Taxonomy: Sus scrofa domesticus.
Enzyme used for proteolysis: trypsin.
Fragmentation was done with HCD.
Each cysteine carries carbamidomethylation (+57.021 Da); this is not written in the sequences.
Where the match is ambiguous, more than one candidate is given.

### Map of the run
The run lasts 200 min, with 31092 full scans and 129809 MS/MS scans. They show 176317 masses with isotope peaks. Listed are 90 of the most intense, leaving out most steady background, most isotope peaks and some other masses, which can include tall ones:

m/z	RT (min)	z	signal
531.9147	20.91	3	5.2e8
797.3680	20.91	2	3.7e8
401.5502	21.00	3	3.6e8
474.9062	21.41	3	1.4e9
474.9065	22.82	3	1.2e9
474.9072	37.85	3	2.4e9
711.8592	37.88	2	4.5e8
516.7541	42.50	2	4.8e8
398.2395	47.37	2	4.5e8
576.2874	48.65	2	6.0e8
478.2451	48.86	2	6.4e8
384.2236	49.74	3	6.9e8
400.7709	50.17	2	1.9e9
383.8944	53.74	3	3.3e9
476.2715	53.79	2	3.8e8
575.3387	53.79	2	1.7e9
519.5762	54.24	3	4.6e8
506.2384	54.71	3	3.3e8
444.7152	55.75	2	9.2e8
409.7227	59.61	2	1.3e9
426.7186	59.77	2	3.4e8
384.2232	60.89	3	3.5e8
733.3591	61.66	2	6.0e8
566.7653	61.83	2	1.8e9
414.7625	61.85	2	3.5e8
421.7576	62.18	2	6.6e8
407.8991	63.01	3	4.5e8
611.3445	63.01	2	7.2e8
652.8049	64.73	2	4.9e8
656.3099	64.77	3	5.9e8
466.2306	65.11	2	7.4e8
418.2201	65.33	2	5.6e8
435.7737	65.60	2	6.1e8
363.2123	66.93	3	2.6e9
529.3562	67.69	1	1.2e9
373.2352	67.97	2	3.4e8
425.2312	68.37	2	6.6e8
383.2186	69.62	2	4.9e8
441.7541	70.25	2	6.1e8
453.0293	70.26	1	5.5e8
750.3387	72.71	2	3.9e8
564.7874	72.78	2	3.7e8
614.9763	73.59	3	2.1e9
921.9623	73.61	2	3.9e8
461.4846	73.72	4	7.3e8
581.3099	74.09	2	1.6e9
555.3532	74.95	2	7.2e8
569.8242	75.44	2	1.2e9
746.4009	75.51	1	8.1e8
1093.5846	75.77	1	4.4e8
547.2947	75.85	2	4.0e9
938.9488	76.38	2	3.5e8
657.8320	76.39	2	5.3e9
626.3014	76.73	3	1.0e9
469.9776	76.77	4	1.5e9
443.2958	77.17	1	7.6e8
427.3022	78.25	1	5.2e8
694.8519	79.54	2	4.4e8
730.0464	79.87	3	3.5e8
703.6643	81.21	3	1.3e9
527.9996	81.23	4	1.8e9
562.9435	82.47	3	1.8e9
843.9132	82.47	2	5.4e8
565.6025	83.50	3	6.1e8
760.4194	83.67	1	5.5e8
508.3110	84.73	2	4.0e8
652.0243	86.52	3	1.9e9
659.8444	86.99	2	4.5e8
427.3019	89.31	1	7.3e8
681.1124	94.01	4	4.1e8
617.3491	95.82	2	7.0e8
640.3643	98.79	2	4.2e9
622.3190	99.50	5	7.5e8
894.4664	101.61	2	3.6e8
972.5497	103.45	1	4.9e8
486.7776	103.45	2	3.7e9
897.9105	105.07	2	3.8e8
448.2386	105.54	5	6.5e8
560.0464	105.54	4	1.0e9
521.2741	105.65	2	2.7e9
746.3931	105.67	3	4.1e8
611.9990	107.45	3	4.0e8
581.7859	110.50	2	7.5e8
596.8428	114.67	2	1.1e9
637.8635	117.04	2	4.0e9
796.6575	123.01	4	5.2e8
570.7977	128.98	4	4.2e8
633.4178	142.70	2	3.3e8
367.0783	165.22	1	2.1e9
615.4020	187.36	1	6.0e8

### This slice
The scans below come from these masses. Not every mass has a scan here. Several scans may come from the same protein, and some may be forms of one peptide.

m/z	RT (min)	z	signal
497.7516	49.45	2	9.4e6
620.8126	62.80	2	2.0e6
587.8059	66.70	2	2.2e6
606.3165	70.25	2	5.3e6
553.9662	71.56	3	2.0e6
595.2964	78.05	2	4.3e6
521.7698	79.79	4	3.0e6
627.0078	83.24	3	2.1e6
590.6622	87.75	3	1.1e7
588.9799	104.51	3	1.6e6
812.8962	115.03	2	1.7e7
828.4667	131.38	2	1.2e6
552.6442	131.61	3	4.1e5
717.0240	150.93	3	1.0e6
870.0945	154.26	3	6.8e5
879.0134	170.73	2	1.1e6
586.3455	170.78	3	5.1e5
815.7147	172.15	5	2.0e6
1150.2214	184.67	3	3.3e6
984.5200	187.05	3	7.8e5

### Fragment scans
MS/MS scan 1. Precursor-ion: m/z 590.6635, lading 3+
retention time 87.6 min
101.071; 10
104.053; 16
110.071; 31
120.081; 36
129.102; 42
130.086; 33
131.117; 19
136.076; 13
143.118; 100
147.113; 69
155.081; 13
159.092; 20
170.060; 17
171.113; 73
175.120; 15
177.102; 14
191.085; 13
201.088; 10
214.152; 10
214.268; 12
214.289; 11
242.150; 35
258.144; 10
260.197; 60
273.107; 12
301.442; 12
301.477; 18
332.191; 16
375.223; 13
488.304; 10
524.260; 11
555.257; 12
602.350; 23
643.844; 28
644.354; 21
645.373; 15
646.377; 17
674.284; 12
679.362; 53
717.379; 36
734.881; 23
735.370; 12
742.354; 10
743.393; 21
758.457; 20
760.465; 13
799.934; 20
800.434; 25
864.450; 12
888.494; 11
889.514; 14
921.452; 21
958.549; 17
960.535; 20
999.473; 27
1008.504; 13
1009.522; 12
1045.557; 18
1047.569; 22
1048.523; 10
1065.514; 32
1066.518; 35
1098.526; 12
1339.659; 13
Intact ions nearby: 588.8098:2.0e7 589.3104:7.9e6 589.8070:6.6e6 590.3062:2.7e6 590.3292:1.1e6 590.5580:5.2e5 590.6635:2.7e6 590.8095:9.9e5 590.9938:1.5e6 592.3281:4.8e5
Peptide: AVLQAGSSRPWQEVLK with an M+1 precursor
Confidence: 90%
Protein: Angiotensin-converting enzyme (ACE, F1RRW5)
Peaks accounted for:
  147.11 y(1)+
  260.20 y(2)+
  488.30 y(4)+
  643.84 y(11)++
  679.36 y(12)++
  743.39 y(13)++
  799.93 y(14)++
  171.11 b(2)+
  129.10 y(1)-H2O+
  130.09 y(1)-NH3+
  734.88 y(13)-NH3++
  143.12 a(2)+
  101.07 imm(Q)
  159.09 imm(W)
  800.43 y(14)++ isotope

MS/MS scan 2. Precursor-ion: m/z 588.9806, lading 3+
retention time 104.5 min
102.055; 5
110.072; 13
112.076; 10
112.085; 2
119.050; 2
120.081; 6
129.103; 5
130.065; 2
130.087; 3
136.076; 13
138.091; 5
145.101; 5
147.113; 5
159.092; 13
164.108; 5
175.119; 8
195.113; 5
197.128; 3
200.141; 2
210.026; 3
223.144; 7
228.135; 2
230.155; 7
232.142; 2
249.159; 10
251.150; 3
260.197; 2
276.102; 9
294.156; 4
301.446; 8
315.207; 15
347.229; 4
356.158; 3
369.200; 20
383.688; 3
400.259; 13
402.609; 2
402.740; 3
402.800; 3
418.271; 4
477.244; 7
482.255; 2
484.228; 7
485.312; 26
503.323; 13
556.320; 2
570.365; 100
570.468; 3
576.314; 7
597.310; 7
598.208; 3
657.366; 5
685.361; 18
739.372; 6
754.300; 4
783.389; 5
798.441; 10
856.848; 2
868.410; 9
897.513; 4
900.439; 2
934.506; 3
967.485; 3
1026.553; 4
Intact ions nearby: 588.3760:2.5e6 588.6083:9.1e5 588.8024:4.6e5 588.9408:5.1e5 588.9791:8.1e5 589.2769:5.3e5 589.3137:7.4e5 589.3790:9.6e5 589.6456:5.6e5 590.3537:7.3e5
Peptide: RATLNELVEYVSTNR
Confidence: 99%
Protein: Serine/threonine-protein phosphatase 2A 56 kDa regulatory subunit (A0A4X1TJN1)
Peaks accounted for:
  175.12 y(1)+
  477.24 y(4)+
  576.31 y(5)+
  739.37 y(6)+
  868.41 y(7)+
  967.49 y(8)+
  556.32 b(5)+
  685.36 b(6)+
  798.44 b(7)+
  897.51 b(8)+
  1026.55 b(9)+
  657.37 a(6)+
  102.06 imm(E)
  112.09 imm(R-NH3)
  136.08 imm(Y)

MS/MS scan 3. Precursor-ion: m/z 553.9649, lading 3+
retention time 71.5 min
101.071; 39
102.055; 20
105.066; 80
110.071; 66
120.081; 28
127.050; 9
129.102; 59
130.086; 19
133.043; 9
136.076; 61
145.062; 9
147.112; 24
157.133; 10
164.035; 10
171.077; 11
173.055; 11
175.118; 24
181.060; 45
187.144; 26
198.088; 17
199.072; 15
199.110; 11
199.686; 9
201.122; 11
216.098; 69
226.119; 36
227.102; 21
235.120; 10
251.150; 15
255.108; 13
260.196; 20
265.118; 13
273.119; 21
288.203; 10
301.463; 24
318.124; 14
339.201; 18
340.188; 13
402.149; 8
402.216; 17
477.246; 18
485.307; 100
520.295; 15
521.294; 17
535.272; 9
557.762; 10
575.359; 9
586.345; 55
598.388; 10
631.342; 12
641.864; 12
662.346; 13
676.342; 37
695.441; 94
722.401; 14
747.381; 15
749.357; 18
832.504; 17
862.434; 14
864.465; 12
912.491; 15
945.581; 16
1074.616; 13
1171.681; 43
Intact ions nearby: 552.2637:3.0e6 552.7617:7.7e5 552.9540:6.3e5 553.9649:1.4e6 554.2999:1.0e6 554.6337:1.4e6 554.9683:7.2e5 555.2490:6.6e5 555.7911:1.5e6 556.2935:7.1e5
Peptide: SQGSQPELHPLPQLK with an M+1 precursor
Confidence: 99%
Protein: Serine/threonine-protein phosphatase 2A 56 kDa regulatory subunit (A0A4X1TJN1)
Peaks accounted for:
  147.11 y(1)+
  260.20 y(2)+
  485.31 y(4)+
  598.39 y(5)+
  695.44 y(6)+
  832.50 y(7)+
  945.58 y(8)+
  1171.68 y(10)+
  586.35 y(10)++
  722.40 y(13)++
  216.10 b(2)+
  273.12 b(3)+
  129.10 y(1)-H2O+
  130.09 y(1)-NH3+
  641.86 y(11)-NH3++
  198.09 b(2)-H2O+
  199.07 b(2)-NH3+
  255.11 b(3)-H2O+
  127.05 internal GS-H2O
  145.06 internal GS
  226.12 internal QP
  227.10 internal PE
  235.12 internal HP
  251.15 internal LH
  339.20 internal LPQ
  340.19 internal PEL
  477.25 internal PELH
  101.07 imm(Q)
  102.06 imm(E)
  110.07 imm(H)

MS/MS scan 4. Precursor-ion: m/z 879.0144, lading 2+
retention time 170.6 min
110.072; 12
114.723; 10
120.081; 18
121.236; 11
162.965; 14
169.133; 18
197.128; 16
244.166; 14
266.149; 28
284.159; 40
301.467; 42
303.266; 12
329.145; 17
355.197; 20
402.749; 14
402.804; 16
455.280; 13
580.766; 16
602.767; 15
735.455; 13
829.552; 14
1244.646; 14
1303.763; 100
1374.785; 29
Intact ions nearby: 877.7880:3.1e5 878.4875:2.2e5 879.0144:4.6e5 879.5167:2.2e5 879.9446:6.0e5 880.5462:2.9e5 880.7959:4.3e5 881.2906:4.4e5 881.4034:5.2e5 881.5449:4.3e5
Peptide: VPSVAPFETLTITLLR
Confidence: 90%
Protein: Intercellular adhesion molecule N-terminal domain-containing protein (A0A8D1NX44)
Peaks accounted for:
  829.55 y(7)+
  1303.76 y(11)+
  1374.79 y(12)+
  197.13 b(2)+
  284.16 b(3)+
  266.15 b(3)-H2O+
  169.13 a(2)+
  355.20 internal PSVA
  120.08 imm(F)

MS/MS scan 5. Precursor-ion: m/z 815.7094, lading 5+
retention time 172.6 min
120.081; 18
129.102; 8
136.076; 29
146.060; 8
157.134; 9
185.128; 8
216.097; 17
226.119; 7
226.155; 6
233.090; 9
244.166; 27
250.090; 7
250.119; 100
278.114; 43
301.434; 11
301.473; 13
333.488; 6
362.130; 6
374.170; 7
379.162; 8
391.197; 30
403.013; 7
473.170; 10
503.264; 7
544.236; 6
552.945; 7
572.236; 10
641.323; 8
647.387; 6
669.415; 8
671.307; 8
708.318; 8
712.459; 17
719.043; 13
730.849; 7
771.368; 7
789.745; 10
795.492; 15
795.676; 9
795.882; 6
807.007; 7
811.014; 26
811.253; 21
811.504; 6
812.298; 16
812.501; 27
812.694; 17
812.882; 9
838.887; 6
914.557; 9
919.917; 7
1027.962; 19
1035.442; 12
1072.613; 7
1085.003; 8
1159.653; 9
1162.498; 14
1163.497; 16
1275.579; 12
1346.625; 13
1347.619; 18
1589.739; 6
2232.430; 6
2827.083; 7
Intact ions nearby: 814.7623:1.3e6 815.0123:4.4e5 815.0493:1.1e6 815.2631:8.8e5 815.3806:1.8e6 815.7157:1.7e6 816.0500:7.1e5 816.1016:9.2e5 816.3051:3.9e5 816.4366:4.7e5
Peptide: no reliable match

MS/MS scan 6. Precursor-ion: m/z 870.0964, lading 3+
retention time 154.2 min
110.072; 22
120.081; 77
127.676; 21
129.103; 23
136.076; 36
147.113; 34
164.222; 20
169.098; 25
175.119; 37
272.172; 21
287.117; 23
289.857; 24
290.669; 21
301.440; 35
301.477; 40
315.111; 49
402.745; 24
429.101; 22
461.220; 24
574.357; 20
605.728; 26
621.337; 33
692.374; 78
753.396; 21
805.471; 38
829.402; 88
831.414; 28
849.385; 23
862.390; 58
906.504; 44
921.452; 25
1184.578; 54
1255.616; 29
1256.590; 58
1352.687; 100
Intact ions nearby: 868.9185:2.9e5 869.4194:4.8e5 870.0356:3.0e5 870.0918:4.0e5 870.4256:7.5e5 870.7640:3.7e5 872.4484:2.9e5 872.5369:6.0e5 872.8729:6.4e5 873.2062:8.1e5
Peptide: GHGIYLGMPGCLPAYDTLAGEFIR
Confidence: 90%
Protein: Endoplasmic reticulum resident protein 29 (ERP29, F1RJM2)
Peaks accounted for:
  175.12 y(1)+
  621.34 y(5)+
  692.37 y(6)+
  906.50 y(8)+
  1352.69 y(12)+
  829.40 b(8)+
  1256.59 b(12)+
  169.10 internal PA
  315.11 internal PGC
  110.07 imm(H)
  120.08 imm(F)
  136.08 imm(Y)

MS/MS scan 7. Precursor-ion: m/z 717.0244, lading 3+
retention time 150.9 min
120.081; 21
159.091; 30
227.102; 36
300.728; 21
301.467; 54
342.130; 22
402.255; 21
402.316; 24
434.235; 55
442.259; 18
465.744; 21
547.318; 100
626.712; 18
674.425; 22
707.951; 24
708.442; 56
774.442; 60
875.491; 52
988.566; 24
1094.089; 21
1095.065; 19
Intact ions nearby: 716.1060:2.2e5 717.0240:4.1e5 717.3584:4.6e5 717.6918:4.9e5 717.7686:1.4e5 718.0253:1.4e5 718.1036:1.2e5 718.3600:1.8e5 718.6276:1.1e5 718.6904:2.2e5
Peptide: TATCWSLDPELTNILATSR
Confidence: 90%
Protein: Angiotensin-converting enzyme (ACE, F1RRW5)
Peaks accounted for:
  434.24 y(4)+
  547.32 y(5)+
  774.44 y(7)+
  875.49 y(8)+
  988.57 y(9)+
  227.10 internal PE
  342.13 internal DPE
  159.09 imm(W)

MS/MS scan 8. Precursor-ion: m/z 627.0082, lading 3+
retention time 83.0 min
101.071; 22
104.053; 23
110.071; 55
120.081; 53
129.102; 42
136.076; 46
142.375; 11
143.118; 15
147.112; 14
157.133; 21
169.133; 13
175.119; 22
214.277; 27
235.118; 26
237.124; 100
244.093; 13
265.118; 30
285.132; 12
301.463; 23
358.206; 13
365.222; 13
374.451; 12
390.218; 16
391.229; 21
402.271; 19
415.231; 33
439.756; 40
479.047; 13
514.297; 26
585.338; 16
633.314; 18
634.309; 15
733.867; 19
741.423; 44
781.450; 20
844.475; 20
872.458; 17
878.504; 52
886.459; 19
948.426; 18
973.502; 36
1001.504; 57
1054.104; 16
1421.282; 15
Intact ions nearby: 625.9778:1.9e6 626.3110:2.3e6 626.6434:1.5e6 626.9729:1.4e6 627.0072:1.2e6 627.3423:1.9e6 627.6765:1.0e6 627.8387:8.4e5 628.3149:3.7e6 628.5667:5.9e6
Peptide: LRIETQMEPPVAVGPNK
Confidence: 99%
Protein: Env protein (Q9GLD5)
Peaks accounted for:
  147.11 y(1)+
  358.21 y(3)+
  415.23 y(4)+
  514.30 y(5)+
  585.34 y(6)+
  781.45 y(8)+
  391.23 y(8)++
  878.50 y(9)+
  439.76 y(9)++
  741.42 b(6)+
  872.46 b(7)+
  1001.50 b(8)+
  129.10 y(1)-H2O+
  101.07 imm(Q)
  104.05 imm(M)

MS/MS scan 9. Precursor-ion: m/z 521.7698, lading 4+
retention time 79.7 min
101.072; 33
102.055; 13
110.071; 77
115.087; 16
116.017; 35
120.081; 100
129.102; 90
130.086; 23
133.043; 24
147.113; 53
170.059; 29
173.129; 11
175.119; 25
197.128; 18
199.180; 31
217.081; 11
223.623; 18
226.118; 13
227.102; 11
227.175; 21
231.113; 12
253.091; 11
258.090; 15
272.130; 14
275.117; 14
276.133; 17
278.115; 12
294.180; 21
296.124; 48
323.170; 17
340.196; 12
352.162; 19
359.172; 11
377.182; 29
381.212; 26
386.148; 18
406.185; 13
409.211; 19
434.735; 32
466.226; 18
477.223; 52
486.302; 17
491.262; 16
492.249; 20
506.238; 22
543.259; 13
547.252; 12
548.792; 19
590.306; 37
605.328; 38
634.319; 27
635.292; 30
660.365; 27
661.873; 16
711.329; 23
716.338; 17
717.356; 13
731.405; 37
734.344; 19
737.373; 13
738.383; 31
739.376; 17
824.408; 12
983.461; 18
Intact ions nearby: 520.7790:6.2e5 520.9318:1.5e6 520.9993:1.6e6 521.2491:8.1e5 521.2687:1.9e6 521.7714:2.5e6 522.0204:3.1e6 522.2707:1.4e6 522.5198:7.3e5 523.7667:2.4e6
Peptide: QFTPCQLLIDHASSPNKK
Confidence: 99%
Protein: Trifunctional enzyme subunit alpha, mitochondrial (HADHA, Q29554)
Peaks accounted for:
  147.11 y(1)+
  486.30 y(4)+
  660.37 y(6)+
  731.41 y(7)+
  434.74 y(8)++
  492.25 y(9)++
  548.79 y(10)++
  605.33 y(11)++
  661.87 y(12)++
  276.13 b(2)+
  377.18 b(3)+
  129.10 y(1)-H2O+
  130.09 y(1)-NH3+
  359.17 b(3)-H2O+
  101.07 a(1)+
  340.20 internal PNK
  386.15 internal PCQ
  110.07 imm(H)
  120.08 imm(F)
  133.04 imm(C(cam))

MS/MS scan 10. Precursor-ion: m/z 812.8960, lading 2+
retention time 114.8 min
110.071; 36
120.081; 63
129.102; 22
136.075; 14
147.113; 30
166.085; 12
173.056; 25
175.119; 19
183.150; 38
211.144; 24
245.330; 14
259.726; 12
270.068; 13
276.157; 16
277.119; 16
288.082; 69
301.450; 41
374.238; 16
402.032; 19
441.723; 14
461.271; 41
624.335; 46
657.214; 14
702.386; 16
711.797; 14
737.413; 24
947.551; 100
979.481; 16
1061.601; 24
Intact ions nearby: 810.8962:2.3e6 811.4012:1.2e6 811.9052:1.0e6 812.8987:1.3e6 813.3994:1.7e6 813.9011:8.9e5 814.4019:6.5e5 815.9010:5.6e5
Peptide: DGDFENPILYSGAVK
Confidence: 99%
Protein: Endoplasmic reticulum resident protein 29 (ERP29, F1RJM2)
Peaks accounted for:
  147.11 y(1)+
  374.24 y(4)+
  461.27 y(5)+
  624.34 y(6)+
  737.41 y(7)+
  947.55 y(9)+
  1061.60 y(10)+
  173.06 b(2)+
  288.08 b(3)+
  129.10 y(1)-H2O+
  270.07 b(3)-H2O+
  183.15 internal PI-CO
  211.14 internal PI
  277.12 internal FE
  120.08 imm(F)
  136.08 imm(Y)

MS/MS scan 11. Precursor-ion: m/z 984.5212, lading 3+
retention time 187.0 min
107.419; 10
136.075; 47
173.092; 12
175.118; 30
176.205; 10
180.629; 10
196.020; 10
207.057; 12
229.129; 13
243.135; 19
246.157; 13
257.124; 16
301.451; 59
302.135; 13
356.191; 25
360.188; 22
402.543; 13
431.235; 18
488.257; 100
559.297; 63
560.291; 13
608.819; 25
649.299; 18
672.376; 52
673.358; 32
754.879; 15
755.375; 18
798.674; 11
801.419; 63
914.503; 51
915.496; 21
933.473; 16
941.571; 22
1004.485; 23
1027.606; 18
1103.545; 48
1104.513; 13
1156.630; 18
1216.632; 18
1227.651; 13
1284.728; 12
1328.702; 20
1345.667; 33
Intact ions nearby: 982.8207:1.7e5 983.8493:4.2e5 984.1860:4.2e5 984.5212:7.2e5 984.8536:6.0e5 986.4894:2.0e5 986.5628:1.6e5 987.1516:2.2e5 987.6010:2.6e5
Peptide: GHAASSMGLVLVTSGALTAAEILELAGNAAR
Confidence: 90%
Protein: Macro domain-containing protein (A0A8D0V9X6)
Peaks accounted for:
  175.12 y(1)+
  246.16 y(2)+
  431.24 y(4)+
  488.26 y(5)+
  559.30 y(6)+
  672.38 y(7)+
  801.42 y(8)+
  914.50 y(9)+
  1156.63 y(11)+
  229.13 y(2)-NH3+
  173.09 internal TA
  243.14 internal EI
  257.12 internal NAA
  356.19 internal LAGN

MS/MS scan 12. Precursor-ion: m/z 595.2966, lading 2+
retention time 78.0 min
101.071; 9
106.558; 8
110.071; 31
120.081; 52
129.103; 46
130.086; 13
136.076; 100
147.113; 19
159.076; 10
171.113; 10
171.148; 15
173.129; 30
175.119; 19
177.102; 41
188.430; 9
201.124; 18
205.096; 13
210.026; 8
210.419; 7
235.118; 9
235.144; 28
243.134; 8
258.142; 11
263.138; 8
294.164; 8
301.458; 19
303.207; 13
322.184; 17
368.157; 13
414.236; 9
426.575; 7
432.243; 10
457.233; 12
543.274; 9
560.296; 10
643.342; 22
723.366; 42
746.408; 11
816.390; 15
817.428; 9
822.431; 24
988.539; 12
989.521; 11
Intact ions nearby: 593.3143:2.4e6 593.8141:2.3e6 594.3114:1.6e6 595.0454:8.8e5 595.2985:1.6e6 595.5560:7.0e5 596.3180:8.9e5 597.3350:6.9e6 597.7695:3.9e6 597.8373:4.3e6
Peptide: GFYVYQEGVK
Confidence: 99%
Protein: Trifunctional enzyme subunit alpha, mitochondrial (HADHA, Q29554)
Peaks accounted for:
  147.11 y(1)+
  303.21 y(3)+
  432.24 y(4)+
  560.30 y(5)+
  723.37 y(6)+
  822.43 y(7)+
  205.10 b(2)+
  368.16 b(3)+
  129.10 y(1)-H2O+
  130.09 y(1)-NH3+
  414.24 y(4)-H2O+
  543.27 y(5)-NH3+
  177.10 a(2)+
  235.14 internal YV-CO
  263.14 internal YV
  101.07 imm(Q)
  120.08 imm(F)
  136.08 imm(Y)

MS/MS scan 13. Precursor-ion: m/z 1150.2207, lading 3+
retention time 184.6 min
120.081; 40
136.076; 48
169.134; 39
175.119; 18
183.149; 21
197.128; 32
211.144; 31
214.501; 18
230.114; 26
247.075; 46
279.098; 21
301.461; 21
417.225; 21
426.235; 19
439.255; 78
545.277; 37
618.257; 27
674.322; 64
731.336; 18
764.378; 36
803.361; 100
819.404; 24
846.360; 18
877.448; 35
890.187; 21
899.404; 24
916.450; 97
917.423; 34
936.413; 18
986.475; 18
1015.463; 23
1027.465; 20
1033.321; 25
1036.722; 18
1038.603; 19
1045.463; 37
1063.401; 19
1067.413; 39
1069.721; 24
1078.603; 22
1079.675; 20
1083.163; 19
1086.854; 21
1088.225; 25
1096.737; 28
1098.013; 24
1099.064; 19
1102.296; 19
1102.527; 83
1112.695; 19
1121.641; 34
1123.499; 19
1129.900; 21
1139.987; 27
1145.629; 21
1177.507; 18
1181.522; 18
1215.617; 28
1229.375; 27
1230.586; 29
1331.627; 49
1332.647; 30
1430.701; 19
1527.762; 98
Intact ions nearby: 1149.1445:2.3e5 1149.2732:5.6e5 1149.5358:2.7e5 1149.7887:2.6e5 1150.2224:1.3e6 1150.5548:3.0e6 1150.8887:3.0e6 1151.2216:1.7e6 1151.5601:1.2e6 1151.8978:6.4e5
Peptide: DMVGSGALDAQPLLDYFQPVTQWLEEQNQR
Confidence: 99%
Protein: Angiotensin-converting enzyme (ACE, F1RRW5)
Peaks accounted for:
  175.12 y(1)+
  417.23 y(3)+
  545.28 y(4)+
  674.32 y(5)+
  803.36 y(6)+
  916.45 y(7)+
  1102.53 y(8)+
  1230.59 y(9)+
  1331.63 y(10)+
  1430.70 y(11)+
  1527.76 y(12)+
  764.38 y(12)++
  247.08 b(2)+
  618.26 b(7)+
  731.34 b(8)+
  846.36 b(9)+
  1045.46 b(11)+
  819.40 y(13)-H2O++
  899.40 b(10)-H2O+
  1027.47 b(11)-H2O+
  169.13 internal PV-CO
  183.15 internal PL-CO
  197.13 internal PV
  211.14 internal PL
  230.11 internal TQ
  279.10 internal DY
  426.24 internal QPVT
  439.26 internal PLLD
  120.08 imm(F)
  136.08 imm(Y)

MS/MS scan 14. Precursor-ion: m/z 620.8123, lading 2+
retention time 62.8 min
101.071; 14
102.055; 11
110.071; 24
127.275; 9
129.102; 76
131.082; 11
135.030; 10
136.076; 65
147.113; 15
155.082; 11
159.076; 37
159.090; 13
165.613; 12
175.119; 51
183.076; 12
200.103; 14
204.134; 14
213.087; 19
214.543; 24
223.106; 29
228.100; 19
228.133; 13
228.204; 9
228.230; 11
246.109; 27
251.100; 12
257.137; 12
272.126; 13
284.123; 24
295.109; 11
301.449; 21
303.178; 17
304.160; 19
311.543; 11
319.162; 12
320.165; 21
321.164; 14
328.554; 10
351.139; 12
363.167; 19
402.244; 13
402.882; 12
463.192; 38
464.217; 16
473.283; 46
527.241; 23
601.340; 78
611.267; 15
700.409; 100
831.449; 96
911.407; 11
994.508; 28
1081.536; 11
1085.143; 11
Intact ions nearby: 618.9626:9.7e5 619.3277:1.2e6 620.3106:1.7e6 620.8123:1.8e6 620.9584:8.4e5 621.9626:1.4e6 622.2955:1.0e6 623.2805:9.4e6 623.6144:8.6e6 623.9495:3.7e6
Peptide: TGSYMVQAVQR with an M+1 precursor
Confidence: 99%
Protein: Intercellular adhesion molecule N-terminal domain-containing protein (A0A8D1NX44)
Peaks accounted for:
  175.12 y(1)+
  303.18 y(2)+
  402.24 y(3)+
  473.28 y(4)+
  601.34 y(5)+
  700.41 y(6)+
  831.45 y(7)+
  994.51 y(8)+
  1081.54 y(9)+
  159.08 b(2)+
  246.11 b(3)+
  228.10 b(3)-H2O+
  131.08 a(2)+
  200.10 internal QA
  223.11 internal SY-CO
  228.13 internal VQ
  251.10 internal SY
  295.11 internal YM
  101.07 imm(Q)
  136.08 imm(Y)

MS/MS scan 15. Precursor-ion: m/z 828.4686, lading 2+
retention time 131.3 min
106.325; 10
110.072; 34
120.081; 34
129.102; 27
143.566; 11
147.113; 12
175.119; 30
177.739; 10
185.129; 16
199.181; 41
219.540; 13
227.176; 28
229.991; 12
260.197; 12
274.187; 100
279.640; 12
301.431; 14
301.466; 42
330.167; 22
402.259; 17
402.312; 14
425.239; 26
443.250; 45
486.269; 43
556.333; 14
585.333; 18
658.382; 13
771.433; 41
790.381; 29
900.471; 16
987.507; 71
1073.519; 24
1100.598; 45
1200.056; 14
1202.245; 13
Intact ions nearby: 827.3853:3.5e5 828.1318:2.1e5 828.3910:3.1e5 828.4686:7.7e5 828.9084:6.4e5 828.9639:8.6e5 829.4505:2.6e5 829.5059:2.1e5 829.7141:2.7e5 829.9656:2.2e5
Peptide: LISEILSESVVPDVR
Confidence: 90%
Protein: SWI/SNF-related matrix-associated actin-dependent regulator of chromatin subfamily E member 1 (SMARCE1, A0A4X1UC62)
Peaks accounted for:
  175.12 y(1)+
  274.19 y(2)+
  486.27 y(4)+
  585.33 y(5)+
  771.43 y(7)+
  900.47 y(8)+
  987.51 y(9)+
  1100.60 y(10)+
  227.18 b(2)+
  443.25 b(4)+
  556.33 b(5)+
  425.24 b(4)-H2O+
  199.18 a(2)+
  330.17 internal ISE

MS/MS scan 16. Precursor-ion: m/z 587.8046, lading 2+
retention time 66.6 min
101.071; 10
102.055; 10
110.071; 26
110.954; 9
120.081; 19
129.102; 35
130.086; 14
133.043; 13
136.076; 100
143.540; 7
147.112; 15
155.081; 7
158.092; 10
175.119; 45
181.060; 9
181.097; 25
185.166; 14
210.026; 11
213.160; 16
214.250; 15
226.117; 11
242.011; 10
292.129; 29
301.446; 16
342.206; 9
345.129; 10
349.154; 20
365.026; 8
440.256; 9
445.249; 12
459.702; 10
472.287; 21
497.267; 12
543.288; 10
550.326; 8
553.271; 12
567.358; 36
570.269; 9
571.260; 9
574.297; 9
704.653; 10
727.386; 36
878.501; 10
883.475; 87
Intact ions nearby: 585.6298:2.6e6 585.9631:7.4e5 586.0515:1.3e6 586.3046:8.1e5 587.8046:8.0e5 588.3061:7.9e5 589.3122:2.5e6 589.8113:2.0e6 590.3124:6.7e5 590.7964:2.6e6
Peptide: YQGVCPPVVR
Confidence: 99%
Protein: Angiotensin-converting enzyme (ACE, F1RRW5)
Peaks accounted for:
  175.12 y(1)+
  567.36 y(5)+
  727.39 y(6)+
  883.48 y(8)+
  292.13 b(2)+
  349.15 b(3)+
  158.09 y(1)-NH3+
  550.33 y(5)-NH3+
  101.07 imm(Q)
  133.04 imm(C(cam))
  136.08 imm(Y)

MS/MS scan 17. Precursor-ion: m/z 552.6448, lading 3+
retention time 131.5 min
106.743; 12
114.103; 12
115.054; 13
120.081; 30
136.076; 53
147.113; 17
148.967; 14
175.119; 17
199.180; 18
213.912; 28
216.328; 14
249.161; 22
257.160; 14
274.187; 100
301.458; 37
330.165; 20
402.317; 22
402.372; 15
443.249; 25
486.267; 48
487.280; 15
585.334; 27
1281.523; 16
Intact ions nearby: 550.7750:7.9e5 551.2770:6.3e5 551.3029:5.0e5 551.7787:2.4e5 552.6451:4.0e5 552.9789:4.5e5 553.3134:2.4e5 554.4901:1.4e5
The same neutral mass as scan 15, at another charge and at about the same time. Shared peaks include scan 15's b(4)+, y(1)+, y(2)+, y(4)+ and y(5)+.
Peptide: LISEILSESVVPDVR
Confidence: 90%
Protein: SWI/SNF-related matrix-associated actin-dependent regulator of chromatin subfamily E member 1 (SMARCE1, A0A4X1UC62)
Peaks accounted for:
  175.12 y(1)+
  274.19 y(2)+
  486.27 y(4)+
  585.33 y(5)+
  443.25 b(4)+
  257.16 y(2)-NH3+
  199.18 a(2)+
  330.17 internal ISE

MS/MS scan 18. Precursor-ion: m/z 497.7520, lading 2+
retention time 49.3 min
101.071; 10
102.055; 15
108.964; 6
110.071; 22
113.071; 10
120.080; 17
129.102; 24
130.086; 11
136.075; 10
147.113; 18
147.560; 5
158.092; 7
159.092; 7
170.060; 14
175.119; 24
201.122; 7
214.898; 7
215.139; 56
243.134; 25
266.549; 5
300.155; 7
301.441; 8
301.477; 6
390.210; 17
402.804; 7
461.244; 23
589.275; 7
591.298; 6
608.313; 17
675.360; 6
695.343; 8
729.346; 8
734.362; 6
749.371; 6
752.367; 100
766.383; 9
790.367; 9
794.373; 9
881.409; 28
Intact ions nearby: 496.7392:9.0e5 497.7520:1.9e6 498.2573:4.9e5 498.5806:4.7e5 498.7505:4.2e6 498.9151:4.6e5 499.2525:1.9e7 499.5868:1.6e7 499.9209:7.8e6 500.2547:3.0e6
Peptide: LEGSFAGTGR
Confidence: 99%
Protein: Angiotensin-converting enzyme (ACE, F1RRW5)
Peaks accounted for:
  175.12 y(1)+
  390.21 y(4)+
  461.24 y(5)+
  608.31 y(6)+
  695.34 y(7)+
  752.37 y(8)+
  881.41 y(9)+
  243.13 b(2)+
  300.16 b(3)+
  158.09 y(1)-NH3+
  734.36 y(8)-H2O+
  215.14 a(2)+
  102.06 imm(E)
  120.08 imm(F)

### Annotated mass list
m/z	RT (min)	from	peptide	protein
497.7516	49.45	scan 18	LEGSFAGTGR	ACE
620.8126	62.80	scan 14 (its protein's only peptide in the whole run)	TGSYMVQAVQR with an M+1 precursor	Intercellular adhesion molecule N-terminal domain-containing protein (A0A8D1NX44) (rests on one peptide)
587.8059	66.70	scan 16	YQGVCPPVVR	ACE
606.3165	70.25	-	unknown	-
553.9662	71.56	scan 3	SQGSQPELHPLPQLK with an M+1 precursor	Serine/threonine-protein phosphatase 2A 56 kDa regulatory subunit (A0A4X1TJN1)
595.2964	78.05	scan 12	GFYVYQEGVK	HADHA
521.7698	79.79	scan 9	QFTPCQLLIDHASSPNKK	HADHA
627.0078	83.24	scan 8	LRIETQMEPPVAVGPNK	Env protein (Q9GLD5)
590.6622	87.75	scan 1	AVLQAGSSRPWQEVLK with an M+1 precursor	ACE
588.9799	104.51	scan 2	RATLNELVEYVSTNR	Serine/threonine-protein phosphatase 2A 56 kDa regulatory subunit (A0A4X1TJN1)
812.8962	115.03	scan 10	DGDFENPILYSGAVK	ERP29
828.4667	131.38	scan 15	LISEILSESVVPDVR	SMARCE1
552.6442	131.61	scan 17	LISEILSESVVPDVR	SMARCE1
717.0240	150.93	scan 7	TATCWSLDPELTNILATSR	ACE
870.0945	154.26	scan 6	GHGIYLGMPGCLPAYDTLAGEFIR	ERP29
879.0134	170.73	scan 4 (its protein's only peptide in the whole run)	VPSVAPFETLTITLLR	Intercellular adhesion molecule N-terminal domain-containing protein (A0A8D1NX44) (rests on one peptide)
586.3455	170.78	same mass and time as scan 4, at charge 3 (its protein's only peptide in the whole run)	VPSVAPFETLTITLLR	Intercellular adhesion molecule N-terminal domain-containing protein (A0A8D1NX44) (rests on one peptide)
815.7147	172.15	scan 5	unknown	-
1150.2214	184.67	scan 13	DMVGSGALDAQPLLDYFQPVTQWLEEQNQR	ACE
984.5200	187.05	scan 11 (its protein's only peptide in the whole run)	GHAASSMGLVLVTSGALTAAEILELAGNAAR	Macro domain-containing protein (A0A8D0V9X6) (rests on one peptide)

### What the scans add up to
- Scans 1, 7, 13, 16 and 18: 5 peptides of Angiotensin-converting enzyme (ACE, F1RRW5). These scans cover residues 166-184, 502-511, 574-619 and 1236-1245 of its 1309 residues.
- Scans 2 and 3: 2 peptides of Serine/threonine-protein phosphatase 2A 56 kDa regulatory subunit (A0A4X1TJN1). These scans cover residues 47-61 and 99-113 of its 487 residues.
- Scans 4 and 14: 2 peptides of Intercellular adhesion molecule N-terminal domain-containing protein (A0A8D1NX44). These scans cover residues 256-271 and 377-387 of its 398 residues.
- Scans 6 and 10: 2 peptides of Endoplasmic reticulum resident protein 29 (ERP29, F1RJM2). These scans cover residues 123-137 and 147-170 of its 261 residues.
- Scans 9 and 12: 2 peptides of Trifunctional enzyme subunit alpha, mitochondrial (HADHA, Q29554). These scans cover residues 635-644 and 743-760 of its 763 residues.